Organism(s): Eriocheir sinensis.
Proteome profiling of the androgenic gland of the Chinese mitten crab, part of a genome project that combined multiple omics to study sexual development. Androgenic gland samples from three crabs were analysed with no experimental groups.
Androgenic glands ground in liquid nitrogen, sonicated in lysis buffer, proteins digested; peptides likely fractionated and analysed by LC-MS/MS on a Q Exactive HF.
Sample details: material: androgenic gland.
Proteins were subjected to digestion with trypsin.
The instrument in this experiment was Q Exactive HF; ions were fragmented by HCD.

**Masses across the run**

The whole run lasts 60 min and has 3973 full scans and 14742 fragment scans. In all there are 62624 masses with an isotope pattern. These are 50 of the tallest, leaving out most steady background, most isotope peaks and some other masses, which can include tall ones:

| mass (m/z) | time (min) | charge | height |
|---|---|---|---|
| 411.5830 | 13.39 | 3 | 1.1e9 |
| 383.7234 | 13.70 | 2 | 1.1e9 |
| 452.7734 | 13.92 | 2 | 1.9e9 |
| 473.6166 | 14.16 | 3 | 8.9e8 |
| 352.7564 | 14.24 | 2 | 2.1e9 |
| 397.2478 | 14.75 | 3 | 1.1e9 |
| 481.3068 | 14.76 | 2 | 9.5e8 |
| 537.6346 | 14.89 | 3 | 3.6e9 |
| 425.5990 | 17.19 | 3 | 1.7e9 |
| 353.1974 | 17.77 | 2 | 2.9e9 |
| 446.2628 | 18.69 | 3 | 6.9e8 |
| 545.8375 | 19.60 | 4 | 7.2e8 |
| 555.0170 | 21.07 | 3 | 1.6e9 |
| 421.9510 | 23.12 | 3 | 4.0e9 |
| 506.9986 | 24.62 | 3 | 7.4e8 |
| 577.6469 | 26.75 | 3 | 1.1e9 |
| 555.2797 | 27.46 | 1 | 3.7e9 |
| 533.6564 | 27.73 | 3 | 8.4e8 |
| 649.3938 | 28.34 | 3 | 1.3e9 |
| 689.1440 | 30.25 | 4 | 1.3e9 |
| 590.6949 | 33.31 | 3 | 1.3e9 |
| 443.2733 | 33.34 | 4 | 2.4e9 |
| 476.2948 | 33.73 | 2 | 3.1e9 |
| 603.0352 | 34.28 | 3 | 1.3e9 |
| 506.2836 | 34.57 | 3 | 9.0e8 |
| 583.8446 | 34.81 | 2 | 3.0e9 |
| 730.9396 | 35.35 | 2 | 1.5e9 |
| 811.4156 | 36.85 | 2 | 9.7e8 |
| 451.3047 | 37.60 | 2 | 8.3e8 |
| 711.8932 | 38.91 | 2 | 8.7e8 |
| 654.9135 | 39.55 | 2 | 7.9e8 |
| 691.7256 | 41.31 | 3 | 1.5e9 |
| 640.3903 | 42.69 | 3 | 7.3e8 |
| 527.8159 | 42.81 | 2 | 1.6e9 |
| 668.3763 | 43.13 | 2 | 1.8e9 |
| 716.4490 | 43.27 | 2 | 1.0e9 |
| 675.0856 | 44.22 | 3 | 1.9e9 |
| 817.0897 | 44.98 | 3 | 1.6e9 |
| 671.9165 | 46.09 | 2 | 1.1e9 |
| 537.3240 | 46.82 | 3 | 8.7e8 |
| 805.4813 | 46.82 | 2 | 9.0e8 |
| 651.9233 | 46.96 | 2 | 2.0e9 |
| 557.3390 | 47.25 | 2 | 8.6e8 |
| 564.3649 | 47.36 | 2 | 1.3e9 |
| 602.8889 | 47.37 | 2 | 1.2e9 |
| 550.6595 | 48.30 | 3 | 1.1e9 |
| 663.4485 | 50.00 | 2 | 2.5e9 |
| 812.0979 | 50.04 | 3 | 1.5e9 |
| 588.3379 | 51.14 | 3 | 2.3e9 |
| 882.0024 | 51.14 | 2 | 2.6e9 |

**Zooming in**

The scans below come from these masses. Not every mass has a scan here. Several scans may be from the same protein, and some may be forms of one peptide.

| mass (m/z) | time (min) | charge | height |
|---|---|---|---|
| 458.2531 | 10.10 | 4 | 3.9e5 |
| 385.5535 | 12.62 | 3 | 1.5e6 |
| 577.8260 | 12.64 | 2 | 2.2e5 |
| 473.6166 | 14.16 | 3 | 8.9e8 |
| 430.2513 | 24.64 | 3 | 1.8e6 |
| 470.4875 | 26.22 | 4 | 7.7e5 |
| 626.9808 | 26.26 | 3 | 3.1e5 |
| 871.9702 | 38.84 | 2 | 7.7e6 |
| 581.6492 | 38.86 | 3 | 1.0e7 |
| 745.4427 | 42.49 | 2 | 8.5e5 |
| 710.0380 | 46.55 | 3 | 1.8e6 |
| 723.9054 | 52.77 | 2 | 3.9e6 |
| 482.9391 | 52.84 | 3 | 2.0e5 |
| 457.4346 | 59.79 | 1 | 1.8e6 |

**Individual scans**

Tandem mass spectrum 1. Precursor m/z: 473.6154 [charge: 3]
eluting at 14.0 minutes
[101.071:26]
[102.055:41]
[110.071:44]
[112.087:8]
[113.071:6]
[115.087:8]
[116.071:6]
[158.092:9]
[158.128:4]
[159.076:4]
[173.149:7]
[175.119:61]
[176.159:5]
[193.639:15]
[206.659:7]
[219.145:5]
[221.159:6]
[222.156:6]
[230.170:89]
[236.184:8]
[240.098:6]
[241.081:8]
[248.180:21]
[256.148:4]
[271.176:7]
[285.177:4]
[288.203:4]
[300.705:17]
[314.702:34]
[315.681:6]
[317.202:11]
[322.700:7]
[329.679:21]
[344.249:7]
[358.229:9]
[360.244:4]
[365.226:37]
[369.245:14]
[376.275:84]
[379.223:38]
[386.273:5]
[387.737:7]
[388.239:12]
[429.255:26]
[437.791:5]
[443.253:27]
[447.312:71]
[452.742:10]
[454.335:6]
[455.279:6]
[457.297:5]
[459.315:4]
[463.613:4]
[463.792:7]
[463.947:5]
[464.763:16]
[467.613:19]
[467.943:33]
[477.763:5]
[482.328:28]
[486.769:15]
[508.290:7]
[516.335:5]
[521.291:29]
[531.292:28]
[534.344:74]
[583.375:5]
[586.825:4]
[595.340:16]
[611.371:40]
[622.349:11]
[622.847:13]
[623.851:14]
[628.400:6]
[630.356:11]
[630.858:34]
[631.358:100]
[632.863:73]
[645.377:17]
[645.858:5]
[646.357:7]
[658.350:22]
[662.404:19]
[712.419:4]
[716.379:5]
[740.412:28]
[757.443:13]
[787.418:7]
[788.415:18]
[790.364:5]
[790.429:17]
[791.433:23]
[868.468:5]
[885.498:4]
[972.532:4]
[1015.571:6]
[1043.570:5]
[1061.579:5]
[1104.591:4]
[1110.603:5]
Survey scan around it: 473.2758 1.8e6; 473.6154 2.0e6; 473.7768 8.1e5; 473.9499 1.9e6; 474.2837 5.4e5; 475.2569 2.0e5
Potential peptides:
1) (+229.16)-SLLEGQDAK(+229.16), 0.75
Matched peaks:
- 101.071: immonium Q
- 102.055: immonium E
- 230.170: tag ion
- 317.202: b1
- 376.275: y1
- 447.312: y2
- 467.613: precursor-H2O+++
- 486.769: y7-NH3++

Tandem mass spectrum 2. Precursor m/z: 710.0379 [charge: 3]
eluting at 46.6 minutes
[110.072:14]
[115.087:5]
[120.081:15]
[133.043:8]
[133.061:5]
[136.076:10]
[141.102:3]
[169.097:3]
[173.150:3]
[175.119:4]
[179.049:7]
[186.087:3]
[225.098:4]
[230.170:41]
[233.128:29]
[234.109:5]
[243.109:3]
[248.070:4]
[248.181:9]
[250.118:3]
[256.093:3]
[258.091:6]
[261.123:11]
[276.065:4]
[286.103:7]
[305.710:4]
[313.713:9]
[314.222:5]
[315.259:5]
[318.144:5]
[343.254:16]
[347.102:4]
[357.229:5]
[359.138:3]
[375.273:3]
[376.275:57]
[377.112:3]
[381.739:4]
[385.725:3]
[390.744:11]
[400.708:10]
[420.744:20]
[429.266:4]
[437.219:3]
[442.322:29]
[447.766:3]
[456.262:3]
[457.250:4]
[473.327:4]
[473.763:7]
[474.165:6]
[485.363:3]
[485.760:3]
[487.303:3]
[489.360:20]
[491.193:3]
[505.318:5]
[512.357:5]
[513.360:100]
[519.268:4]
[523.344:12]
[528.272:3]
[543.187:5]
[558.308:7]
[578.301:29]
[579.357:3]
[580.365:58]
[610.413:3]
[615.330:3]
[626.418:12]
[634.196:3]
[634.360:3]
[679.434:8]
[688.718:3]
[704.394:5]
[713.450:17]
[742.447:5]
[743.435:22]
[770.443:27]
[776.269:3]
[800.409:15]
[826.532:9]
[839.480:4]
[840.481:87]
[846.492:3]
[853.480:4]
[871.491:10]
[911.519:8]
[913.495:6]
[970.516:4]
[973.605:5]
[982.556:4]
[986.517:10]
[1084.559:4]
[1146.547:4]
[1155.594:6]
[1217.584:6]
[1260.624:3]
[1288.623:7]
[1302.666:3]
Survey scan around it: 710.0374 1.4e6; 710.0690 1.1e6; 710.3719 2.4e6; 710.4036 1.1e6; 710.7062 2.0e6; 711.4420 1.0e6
Potential peptides:
1) (+229.16)-LVAPC(+57.02)TN(+0.98)C(+57.02)AAPYGFK(+229.16), 0.99
Protein: Integrin beta (A0A0G3BIA0, Eriocheir sinensis)
Matched peaks:
- 120.081: immonium F
- 133.043: immonium C(cam)
- 136.076: immonium Y
- 141.102: int AP-CO
- 169.097: int AP
- 230.170: tag ion
- 233.128: int PY-CO
- 248.070: int N(+0.98)C(+57.02)-CO
- 258.091: int PC(+57.02)
- 261.123: int PY
- 276.065: int N(+0.98)C(+57.02)
- 315.259: a1
- 318.144: int PYG
- 343.254: b1
- 347.102: int N(+0.98)C(+57.02)A
- 359.138: int PC(+57.02)T
- 376.275: y1
- 377.112: int C(+57.02)TN(+0.98)
- 420.744: y5++
- 442.322: b2
- 456.262: y6++
- 474.165: int PC(+57.02)TN(+0.98)
- 485.363: a3
- 513.360: b3
- 523.344: y2
- 580.365: y3
- 610.413: b4
- 634.196: int PC(+57.02)TN(+0.98)C(+57.02)
- 742.447: a5
- 743.435: y4
- 770.443: b5
- 840.481: y5
- 853.480: b6-H2O
- 871.491: b6
- 911.519: y6
- 982.556: y7
- 986.517: b7
- 1146.547: b8
- 1217.584: b9
- 1260.624: a10
- 1288.623: b10

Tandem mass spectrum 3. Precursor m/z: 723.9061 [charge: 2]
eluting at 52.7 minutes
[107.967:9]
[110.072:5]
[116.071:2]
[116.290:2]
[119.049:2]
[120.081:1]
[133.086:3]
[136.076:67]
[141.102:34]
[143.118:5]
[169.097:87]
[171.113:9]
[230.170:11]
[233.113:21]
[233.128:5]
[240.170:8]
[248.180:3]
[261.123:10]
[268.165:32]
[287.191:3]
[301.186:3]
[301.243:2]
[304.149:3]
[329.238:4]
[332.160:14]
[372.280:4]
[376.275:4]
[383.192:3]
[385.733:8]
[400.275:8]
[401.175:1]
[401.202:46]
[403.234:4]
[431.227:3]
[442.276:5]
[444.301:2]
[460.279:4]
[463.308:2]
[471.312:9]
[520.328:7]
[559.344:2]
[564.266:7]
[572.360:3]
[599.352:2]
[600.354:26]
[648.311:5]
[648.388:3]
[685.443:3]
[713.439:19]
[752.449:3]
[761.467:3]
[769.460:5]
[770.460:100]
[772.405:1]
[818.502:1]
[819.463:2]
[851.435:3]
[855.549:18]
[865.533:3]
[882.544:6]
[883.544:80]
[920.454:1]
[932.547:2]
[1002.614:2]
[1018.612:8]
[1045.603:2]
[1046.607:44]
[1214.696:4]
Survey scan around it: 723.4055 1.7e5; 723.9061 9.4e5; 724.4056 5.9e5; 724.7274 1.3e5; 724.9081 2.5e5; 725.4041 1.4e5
Potential peptides:
1) (+229.16)-GIAELGIYPAVD, 0.99
Protein: ATP synthase subunit beta (ATPase, A0AAF0Z413, Eriocheir sinensis)
Matched peaks:
- 136.076: immonium Y
- 141.102: int PA-CO
- 143.118: int LG-CO
- 169.097: int PA
- 171.113: int LG
- 230.170: tag ion
- 233.113: y2
- 233.128: int YP-CO
- 261.123: int YP
- 268.165: int PAV
- 287.191: b1
- 304.149: y3
- 332.160: int YPA
- 372.280: a2
- 383.192: y4-H2O
- 400.275: b2
- 401.202: y4
- 431.227: int GIYP
- 471.312: b3
- 564.266: y5
- 572.360: a4
- 600.354: b4
- 685.443: a5
- 713.439: b5
- 752.449: b6-H2O
- 770.460: b6
- 855.549: a7
- 865.533: b7-H2O
- 883.544: b7
- 1018.612: a8
- 1046.607: b8
- 1214.696: b10

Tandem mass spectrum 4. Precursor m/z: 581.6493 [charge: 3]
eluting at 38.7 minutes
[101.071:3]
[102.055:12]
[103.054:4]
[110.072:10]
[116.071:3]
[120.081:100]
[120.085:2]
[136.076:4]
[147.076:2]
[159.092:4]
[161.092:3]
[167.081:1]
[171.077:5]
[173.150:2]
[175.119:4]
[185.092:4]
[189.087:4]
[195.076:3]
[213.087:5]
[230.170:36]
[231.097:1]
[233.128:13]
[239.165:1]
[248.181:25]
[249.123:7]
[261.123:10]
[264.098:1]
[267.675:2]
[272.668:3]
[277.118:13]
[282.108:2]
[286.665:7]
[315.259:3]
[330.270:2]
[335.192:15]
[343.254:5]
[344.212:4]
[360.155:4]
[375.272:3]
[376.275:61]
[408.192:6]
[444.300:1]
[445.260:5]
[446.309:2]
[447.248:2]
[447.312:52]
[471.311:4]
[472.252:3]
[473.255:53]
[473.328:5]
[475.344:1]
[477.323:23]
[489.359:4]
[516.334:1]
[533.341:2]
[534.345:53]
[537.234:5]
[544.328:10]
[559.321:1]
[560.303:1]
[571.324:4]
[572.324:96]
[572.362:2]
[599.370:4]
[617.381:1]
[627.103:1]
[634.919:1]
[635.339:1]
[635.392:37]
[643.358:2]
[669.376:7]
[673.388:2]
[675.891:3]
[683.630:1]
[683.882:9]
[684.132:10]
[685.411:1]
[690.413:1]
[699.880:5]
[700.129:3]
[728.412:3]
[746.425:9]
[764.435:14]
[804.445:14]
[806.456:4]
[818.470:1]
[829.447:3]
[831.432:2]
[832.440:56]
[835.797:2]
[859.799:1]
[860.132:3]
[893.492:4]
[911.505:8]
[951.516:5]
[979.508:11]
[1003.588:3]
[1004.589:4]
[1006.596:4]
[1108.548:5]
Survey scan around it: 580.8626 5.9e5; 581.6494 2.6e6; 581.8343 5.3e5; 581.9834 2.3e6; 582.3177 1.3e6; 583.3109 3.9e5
Potential peptides:
1) (+229.16)-NEVPYFETSAK(+229.16), 0.99
Protein: Rab7 (A0A4Y6HT99, Eriocheir sinensis)
Matched peaks:
- 102.055: immonium E
- 120.081: immonium F
- 136.076: immonium Y
- 161.092: int TS-CO
- 171.077: int TS-H2O
- 189.087: int TS
- 213.087: int ET-H2O
- 230.170: tag ion
- 231.097: int ET
- 233.128: int PY-CO
- 249.123: int FE-CO
- 261.123: int PY
- 267.675: y3++
- 277.118: int FE
- 344.212: b1
- 376.275: y1
- 408.192: int PYF
- 445.260: a2
- 447.248: y6-H2O++
- 447.312: y2
- 473.255: b2
- 516.334: y3-H2O
- 534.345: y3
- 537.234: int PYFE
- 544.328: a3
- 572.324: b3
- 617.381: y4-H2O
- 635.392: y4
- 669.376: b4
- 746.425: y5-H2O
- 764.435: y5
- 804.445: a5
- 832.440: b5
- 893.492: y6-H2O
- 911.505: y6
- 951.516: a6
- 979.508: b6
- 1108.548: b7

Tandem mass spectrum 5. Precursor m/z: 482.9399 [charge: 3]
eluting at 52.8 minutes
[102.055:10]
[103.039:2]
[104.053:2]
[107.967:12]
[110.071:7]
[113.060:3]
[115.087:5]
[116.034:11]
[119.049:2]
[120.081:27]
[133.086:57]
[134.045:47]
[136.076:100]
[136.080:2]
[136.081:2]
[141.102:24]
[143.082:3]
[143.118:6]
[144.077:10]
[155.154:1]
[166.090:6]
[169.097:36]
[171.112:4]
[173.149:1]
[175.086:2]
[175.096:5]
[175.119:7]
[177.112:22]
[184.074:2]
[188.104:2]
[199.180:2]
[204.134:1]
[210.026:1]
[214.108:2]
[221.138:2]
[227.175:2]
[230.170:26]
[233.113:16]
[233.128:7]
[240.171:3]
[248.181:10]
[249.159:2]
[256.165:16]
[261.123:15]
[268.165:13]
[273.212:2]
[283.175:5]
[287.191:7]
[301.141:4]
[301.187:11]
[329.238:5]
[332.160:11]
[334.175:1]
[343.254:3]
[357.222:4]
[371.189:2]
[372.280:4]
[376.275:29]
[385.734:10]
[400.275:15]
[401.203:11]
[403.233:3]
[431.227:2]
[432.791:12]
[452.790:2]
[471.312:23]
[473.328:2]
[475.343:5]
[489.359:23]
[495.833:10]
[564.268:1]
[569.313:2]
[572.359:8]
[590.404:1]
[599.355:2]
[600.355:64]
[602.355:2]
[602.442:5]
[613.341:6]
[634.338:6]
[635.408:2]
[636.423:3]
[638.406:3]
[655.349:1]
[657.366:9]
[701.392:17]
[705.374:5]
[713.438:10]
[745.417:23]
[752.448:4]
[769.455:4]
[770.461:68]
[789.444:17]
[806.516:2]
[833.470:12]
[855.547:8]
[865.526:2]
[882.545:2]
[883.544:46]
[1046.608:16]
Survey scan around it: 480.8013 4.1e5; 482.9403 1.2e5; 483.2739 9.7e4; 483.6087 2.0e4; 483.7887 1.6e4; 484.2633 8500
Same neutral mass as scan 3, in a different charge state and at about the same time. Recurring here: scan 3's b4, b5, b6, b7, b8, y2, y4 and y5.
Potential peptides:
1) (+229.16)-GIAELGIYPAVD, 0.99
Protein: ATP synthase subunit beta (ATPase, A0AAF0Z413, Eriocheir sinensis)
Matched peaks:
- 102.055: immonium E
- 116.034: y1-H2O
- 134.045: y1
- 136.076: immonium Y
- 141.102: int PA-CO
- 143.118: int LG-CO
- 169.097: int PA
- 171.112: int LG
- 230.170: tag ion
- 233.113: y2
- 233.128: int YP-CO
- 261.123: int YP
- 268.165: int PAV
- 287.191: b1
- 332.160: int YPA
- 334.175: int GIY
- 372.280: a2
- 400.275: b2
- 401.203: y4
- 431.227: int GIYP
- 471.312: b3
- 564.268: y5
- 572.359: a4
- 600.355: b4
- 713.438: b5
- 752.448: b6-H2O
- 770.461: b6
- 855.547: a7
- 865.526: b7-H2O
- 883.544: b7
- 1046.608: b8

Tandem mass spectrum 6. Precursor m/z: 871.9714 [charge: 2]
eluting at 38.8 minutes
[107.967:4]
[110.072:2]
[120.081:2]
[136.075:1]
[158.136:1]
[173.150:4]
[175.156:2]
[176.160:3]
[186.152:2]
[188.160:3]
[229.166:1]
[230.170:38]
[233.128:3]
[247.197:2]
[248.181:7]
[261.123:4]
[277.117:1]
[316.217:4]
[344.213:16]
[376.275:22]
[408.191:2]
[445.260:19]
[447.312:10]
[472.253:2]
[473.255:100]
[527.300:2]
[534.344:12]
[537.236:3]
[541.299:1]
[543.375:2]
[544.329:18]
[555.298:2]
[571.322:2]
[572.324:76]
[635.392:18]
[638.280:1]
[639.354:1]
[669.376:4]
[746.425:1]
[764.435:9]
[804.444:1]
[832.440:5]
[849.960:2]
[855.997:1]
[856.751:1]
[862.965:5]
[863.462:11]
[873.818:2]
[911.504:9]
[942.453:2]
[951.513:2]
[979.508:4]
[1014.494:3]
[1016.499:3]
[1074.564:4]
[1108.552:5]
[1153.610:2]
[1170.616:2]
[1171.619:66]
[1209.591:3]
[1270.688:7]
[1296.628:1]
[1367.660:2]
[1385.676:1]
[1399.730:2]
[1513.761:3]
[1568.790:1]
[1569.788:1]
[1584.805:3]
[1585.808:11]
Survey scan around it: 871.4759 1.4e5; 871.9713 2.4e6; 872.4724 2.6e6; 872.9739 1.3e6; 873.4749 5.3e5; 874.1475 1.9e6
The same neutral mass as scan 4, in a different charge state and at about the same time. Recurring here: that scan's b6, b7, y1, y2, y3, y4, y5 and y6.
Potential peptides:
1) (+229.16)-NEVPYFETSAK(+229.16), 0.99
Protein: Rab7 (A0A4Y6HT99, Eriocheir sinensis)
Matched peaks:
- 120.081: immonium F
- 136.075: immonium Y
- 230.170: tag ion
- 233.128: int PY-CO
- 261.123: int PY
- 277.117: int FE
- 316.217: a1
- 344.213: b1
- 376.275: y1
- 408.191: int PYF
- 445.260: a2
- 447.312: y2
- 473.255: b2
- 534.344: y3
- 537.236: int PYFE
- 544.329: a3
- 555.298: b3-NH3
- 572.324: b3
- 635.392: y4
- 638.280: int PYFET
- 669.376: b4
- 746.425: y5-H2O
- 764.435: y5
- 804.444: a5
- 832.440: b5
- 862.965: precursor-H2O++
- 863.462: precursor-NH3++
- 911.504: y6
- 951.513: a6
- 979.508: b6
- 1074.564: y7
- 1108.552: b7
- 1153.610: y8-H2O
- 1171.619: y8
- 1209.591: b8
- 1270.688: y9
- 1296.628: b9
- 1367.660: b10
- 1399.730: y10

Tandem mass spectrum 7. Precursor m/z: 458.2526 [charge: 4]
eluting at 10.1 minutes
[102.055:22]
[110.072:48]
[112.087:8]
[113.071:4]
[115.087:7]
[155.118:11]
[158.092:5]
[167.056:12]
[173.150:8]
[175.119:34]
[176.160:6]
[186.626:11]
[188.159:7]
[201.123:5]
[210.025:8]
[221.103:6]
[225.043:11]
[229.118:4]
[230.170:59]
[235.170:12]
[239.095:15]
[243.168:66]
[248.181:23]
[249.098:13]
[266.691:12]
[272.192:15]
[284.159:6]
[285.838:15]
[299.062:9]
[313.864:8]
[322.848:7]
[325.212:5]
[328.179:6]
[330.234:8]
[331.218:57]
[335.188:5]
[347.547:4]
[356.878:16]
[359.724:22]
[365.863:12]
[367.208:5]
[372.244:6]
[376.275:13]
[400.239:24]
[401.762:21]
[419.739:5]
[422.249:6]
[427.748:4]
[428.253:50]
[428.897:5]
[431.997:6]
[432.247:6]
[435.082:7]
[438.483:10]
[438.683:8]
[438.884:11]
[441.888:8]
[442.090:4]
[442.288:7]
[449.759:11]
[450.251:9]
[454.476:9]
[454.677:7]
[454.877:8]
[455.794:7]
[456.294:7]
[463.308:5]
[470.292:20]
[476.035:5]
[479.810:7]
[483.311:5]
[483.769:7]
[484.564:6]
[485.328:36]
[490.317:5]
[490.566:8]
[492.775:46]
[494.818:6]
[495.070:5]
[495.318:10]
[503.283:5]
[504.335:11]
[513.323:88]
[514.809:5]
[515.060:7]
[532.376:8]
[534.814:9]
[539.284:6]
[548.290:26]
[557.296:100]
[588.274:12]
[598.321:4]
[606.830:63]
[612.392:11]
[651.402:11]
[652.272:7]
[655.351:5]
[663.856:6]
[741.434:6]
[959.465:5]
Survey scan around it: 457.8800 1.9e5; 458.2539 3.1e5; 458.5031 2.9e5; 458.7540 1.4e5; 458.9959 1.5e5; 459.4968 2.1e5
Potential peptides: unidentified

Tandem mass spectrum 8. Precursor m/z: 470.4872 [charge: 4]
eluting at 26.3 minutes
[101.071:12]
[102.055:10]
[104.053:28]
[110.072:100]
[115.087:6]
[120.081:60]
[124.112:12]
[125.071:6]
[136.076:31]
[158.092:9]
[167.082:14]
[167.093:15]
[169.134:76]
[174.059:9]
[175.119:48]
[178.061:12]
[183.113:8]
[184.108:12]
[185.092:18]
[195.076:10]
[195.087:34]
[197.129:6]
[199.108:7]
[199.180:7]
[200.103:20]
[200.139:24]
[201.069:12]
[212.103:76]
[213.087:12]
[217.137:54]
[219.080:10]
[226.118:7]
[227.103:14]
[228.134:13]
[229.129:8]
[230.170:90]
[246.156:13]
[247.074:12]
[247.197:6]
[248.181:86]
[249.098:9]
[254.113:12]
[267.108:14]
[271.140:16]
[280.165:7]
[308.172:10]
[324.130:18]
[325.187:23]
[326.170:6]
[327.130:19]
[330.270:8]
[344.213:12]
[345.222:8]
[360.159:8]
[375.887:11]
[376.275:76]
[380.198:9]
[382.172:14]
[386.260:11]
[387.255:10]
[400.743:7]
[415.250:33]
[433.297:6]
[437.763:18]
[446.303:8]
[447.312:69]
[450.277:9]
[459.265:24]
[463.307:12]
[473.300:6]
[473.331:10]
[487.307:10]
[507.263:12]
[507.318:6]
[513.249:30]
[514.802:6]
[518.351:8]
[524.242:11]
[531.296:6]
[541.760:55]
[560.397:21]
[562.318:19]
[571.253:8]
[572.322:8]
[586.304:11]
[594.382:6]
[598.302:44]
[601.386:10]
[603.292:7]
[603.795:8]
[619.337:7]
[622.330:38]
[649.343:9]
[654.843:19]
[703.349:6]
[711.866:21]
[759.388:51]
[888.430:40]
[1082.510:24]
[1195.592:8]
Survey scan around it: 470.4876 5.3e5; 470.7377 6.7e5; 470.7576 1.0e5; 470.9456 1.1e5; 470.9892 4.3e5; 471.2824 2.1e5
Potential peptides:
1) IMDPNIIGHEHYNVAR, 0.99
Protein: ATP synthase subunit beta (ATPase, A0AAF0Z413, Eriocheir sinensis)
Matched peaks:
- 102.055: immonium E
- 104.053: immonium M
- 110.072: immonium H
- 136.076: immonium Y
- 158.092: y1-NH3
- 175.119: y1
- 217.137: a2
- 229.129: y2-NH3
- 246.156: y2
- 308.172: int IGH
- 324.130: int GHE
- 325.187: int PNI
- 327.130: int DPN
- 345.222: y3
- 360.159: b3
- 380.198: y6++
- 459.265: y4
- 507.263: y13+++
- 513.249: y8++
- 541.760: y9++
- 571.253: b5
- 598.302: y10++
- 622.330: y5
- 654.843: y11++
- 703.349: y12-NH3++
- 711.866: y12++
- 759.388: y6
- 888.430: y7
- 1082.510: y9
- 1195.592: y10

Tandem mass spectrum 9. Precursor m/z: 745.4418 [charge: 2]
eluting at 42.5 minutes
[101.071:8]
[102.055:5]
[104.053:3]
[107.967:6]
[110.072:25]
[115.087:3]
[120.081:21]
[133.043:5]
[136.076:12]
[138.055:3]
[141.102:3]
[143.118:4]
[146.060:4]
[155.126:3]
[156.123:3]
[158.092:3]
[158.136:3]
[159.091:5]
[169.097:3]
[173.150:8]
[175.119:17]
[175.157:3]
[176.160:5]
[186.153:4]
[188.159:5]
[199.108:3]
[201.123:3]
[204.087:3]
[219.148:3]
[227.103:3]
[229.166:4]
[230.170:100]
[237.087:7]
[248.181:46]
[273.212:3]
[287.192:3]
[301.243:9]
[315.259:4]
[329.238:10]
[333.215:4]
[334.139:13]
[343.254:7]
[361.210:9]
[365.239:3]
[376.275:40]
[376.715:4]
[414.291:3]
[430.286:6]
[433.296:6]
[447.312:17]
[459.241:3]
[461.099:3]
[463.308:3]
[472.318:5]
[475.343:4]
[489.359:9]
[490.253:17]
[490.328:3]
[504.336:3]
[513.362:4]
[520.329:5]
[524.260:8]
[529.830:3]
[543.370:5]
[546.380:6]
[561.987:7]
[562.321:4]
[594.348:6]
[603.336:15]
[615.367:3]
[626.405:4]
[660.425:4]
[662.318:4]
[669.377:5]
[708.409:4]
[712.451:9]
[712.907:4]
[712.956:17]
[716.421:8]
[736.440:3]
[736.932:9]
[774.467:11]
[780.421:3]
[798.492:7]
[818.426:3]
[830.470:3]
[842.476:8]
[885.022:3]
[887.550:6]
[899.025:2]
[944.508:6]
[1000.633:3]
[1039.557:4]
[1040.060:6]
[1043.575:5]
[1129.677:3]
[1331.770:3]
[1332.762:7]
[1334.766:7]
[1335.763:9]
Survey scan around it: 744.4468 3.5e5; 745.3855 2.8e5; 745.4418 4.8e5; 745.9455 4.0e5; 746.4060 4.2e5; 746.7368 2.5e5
Potential peptides:
1) (+229.16)-MELINNVAK(+229.16), 0.99
Protein: ATP synthase subunit beta (ATPase, A0AAF0Z413, Eriocheir sinensis)
Matched peaks:
- 102.055: immonium E
- 104.053: immonium M
- 230.170: tag ion
- 333.215: a1
- 361.210: b1
- 376.275: y1
- 430.286: y2-NH3
- 447.312: y2
- 490.253: b2
- 546.380: y3
- 603.336: b3
- 660.425: y4
- 716.421: b4
- 736.440: precursor-H2O++
- 736.932: precursor-NH3++
- 774.467: y5
- 830.470: b5
- 887.550: y6
- 944.508: b6
- 1000.633: y7
- 1043.575: b7
- 1129.677: y8

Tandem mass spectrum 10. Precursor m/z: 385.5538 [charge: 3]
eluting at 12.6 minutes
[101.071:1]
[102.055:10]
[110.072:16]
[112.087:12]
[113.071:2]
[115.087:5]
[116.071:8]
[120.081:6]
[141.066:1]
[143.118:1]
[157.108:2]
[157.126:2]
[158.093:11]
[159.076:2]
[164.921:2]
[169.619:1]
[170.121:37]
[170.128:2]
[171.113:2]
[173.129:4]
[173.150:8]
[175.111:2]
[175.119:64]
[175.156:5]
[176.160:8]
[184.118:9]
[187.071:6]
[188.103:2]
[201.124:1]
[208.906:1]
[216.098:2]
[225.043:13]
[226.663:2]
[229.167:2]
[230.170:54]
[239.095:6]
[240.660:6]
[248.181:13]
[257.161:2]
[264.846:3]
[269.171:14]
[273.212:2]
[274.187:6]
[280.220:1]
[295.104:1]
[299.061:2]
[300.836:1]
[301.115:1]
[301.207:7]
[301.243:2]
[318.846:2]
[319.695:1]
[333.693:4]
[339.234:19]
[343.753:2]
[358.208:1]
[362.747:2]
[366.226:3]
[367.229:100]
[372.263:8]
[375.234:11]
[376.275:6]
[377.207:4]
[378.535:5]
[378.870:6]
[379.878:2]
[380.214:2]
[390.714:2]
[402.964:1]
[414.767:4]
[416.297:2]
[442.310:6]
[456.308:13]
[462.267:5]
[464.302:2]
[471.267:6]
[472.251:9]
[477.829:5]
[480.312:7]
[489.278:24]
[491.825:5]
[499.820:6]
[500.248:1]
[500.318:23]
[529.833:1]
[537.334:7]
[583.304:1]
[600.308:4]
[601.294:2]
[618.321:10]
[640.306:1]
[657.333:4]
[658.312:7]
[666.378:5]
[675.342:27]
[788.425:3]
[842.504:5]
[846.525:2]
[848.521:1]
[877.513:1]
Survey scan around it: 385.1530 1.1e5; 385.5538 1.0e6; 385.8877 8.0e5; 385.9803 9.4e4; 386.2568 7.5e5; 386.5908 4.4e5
Potential peptides:
1) (+229.16)-HLGENTVR, 0.99
Protein: ATP synthase subunit beta (ATPase, A0AAF0Z413, Eriocheir sinensis)
Matched peaks:
- 102.055: immonium E
- 110.072: immonium H
- 112.087: immonium R-NH3
- 143.118: int LG-CO
- 157.108: y1-H2O
- 158.093: y1-NH3
- 159.076: int GE-CO
- 171.113: int LG
- 173.129: int TV-CO
- 175.119: y1
- 184.118: b1++
- 187.071: int GE
- 188.103: int NT-CO
- 201.124: int TV
- 216.098: int NT
- 230.170: tag ion
- 240.660: b2++
- 257.161: y2-NH3
- 269.171: b3++
- 274.187: y2
- 301.115: int GEN
- 333.693: b4++
- 339.234: a1
- 358.208: y3-NH3
- 367.229: b1
- 375.234: y3
- 379.878: precursor-NH3+++
- 380.214: precursor-NH3+++ M+1
- 390.714: b5++
- 471.267: y4-H2O
- 472.251: y4-NH3
- 480.312: b2
- 489.278: y4
- 537.334: b3
- 600.308: y5-H2O
- 601.294: y5-NH3
- 618.321: y5
- 657.333: y6-H2O
- 658.312: y6-NH3
- 666.378: b4
- 675.342: y6
- 788.425: y7

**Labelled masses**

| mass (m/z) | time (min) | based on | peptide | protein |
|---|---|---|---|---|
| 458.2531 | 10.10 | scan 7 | no label | - |
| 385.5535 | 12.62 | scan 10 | (+229.16)-HLGENTVR | ATPase |
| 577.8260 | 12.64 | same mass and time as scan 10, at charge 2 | (+229.16)-HLGENTVR | ATPase |
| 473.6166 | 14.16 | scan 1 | (+229.16)-SLLEGQDAK(+229.16) (uncertain) | - |
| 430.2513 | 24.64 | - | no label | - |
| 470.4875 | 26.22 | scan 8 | IMDPNIIGHEHYNVAR | ATPase |
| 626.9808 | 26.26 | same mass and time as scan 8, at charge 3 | IMDPNIIGHEHYNVAR | ATPase |
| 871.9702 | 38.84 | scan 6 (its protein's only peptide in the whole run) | (+229.16)-NEVPYFETSAK(+229.16) | Rab7 (A0A4Y6HT99) (rests on one peptide) |
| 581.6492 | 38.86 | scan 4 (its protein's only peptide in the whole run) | (+229.16)-NEVPYFETSAK(+229.16) | Rab7 (A0A4Y6HT99) (rests on one peptide) |
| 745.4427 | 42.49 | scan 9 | (+229.16)-MELINNVAK(+229.16) | ATPase |
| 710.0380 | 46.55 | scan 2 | (+229.16)-LVAPC(+57.02)TN(+0.98)C(+57.02)AAPYGFK(+229.16) | Integrin beta (A0A0G3BIA0) |
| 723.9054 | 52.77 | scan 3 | (+229.16)-GIAELGIYPAVD | ATPase |
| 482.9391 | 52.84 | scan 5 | (+229.16)-GIAELGIYPAVD | ATPase |
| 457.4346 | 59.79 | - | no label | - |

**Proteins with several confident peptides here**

- Scans 3, 5, 8, 9 and 10: 4 peptides of ATP synthase subunit beta (ATPase, A0AAF0Z413, Eriocheir sinensis). These scans cover residues 99-106, 214-222, 385-396 and 404-419 of its 525 residues.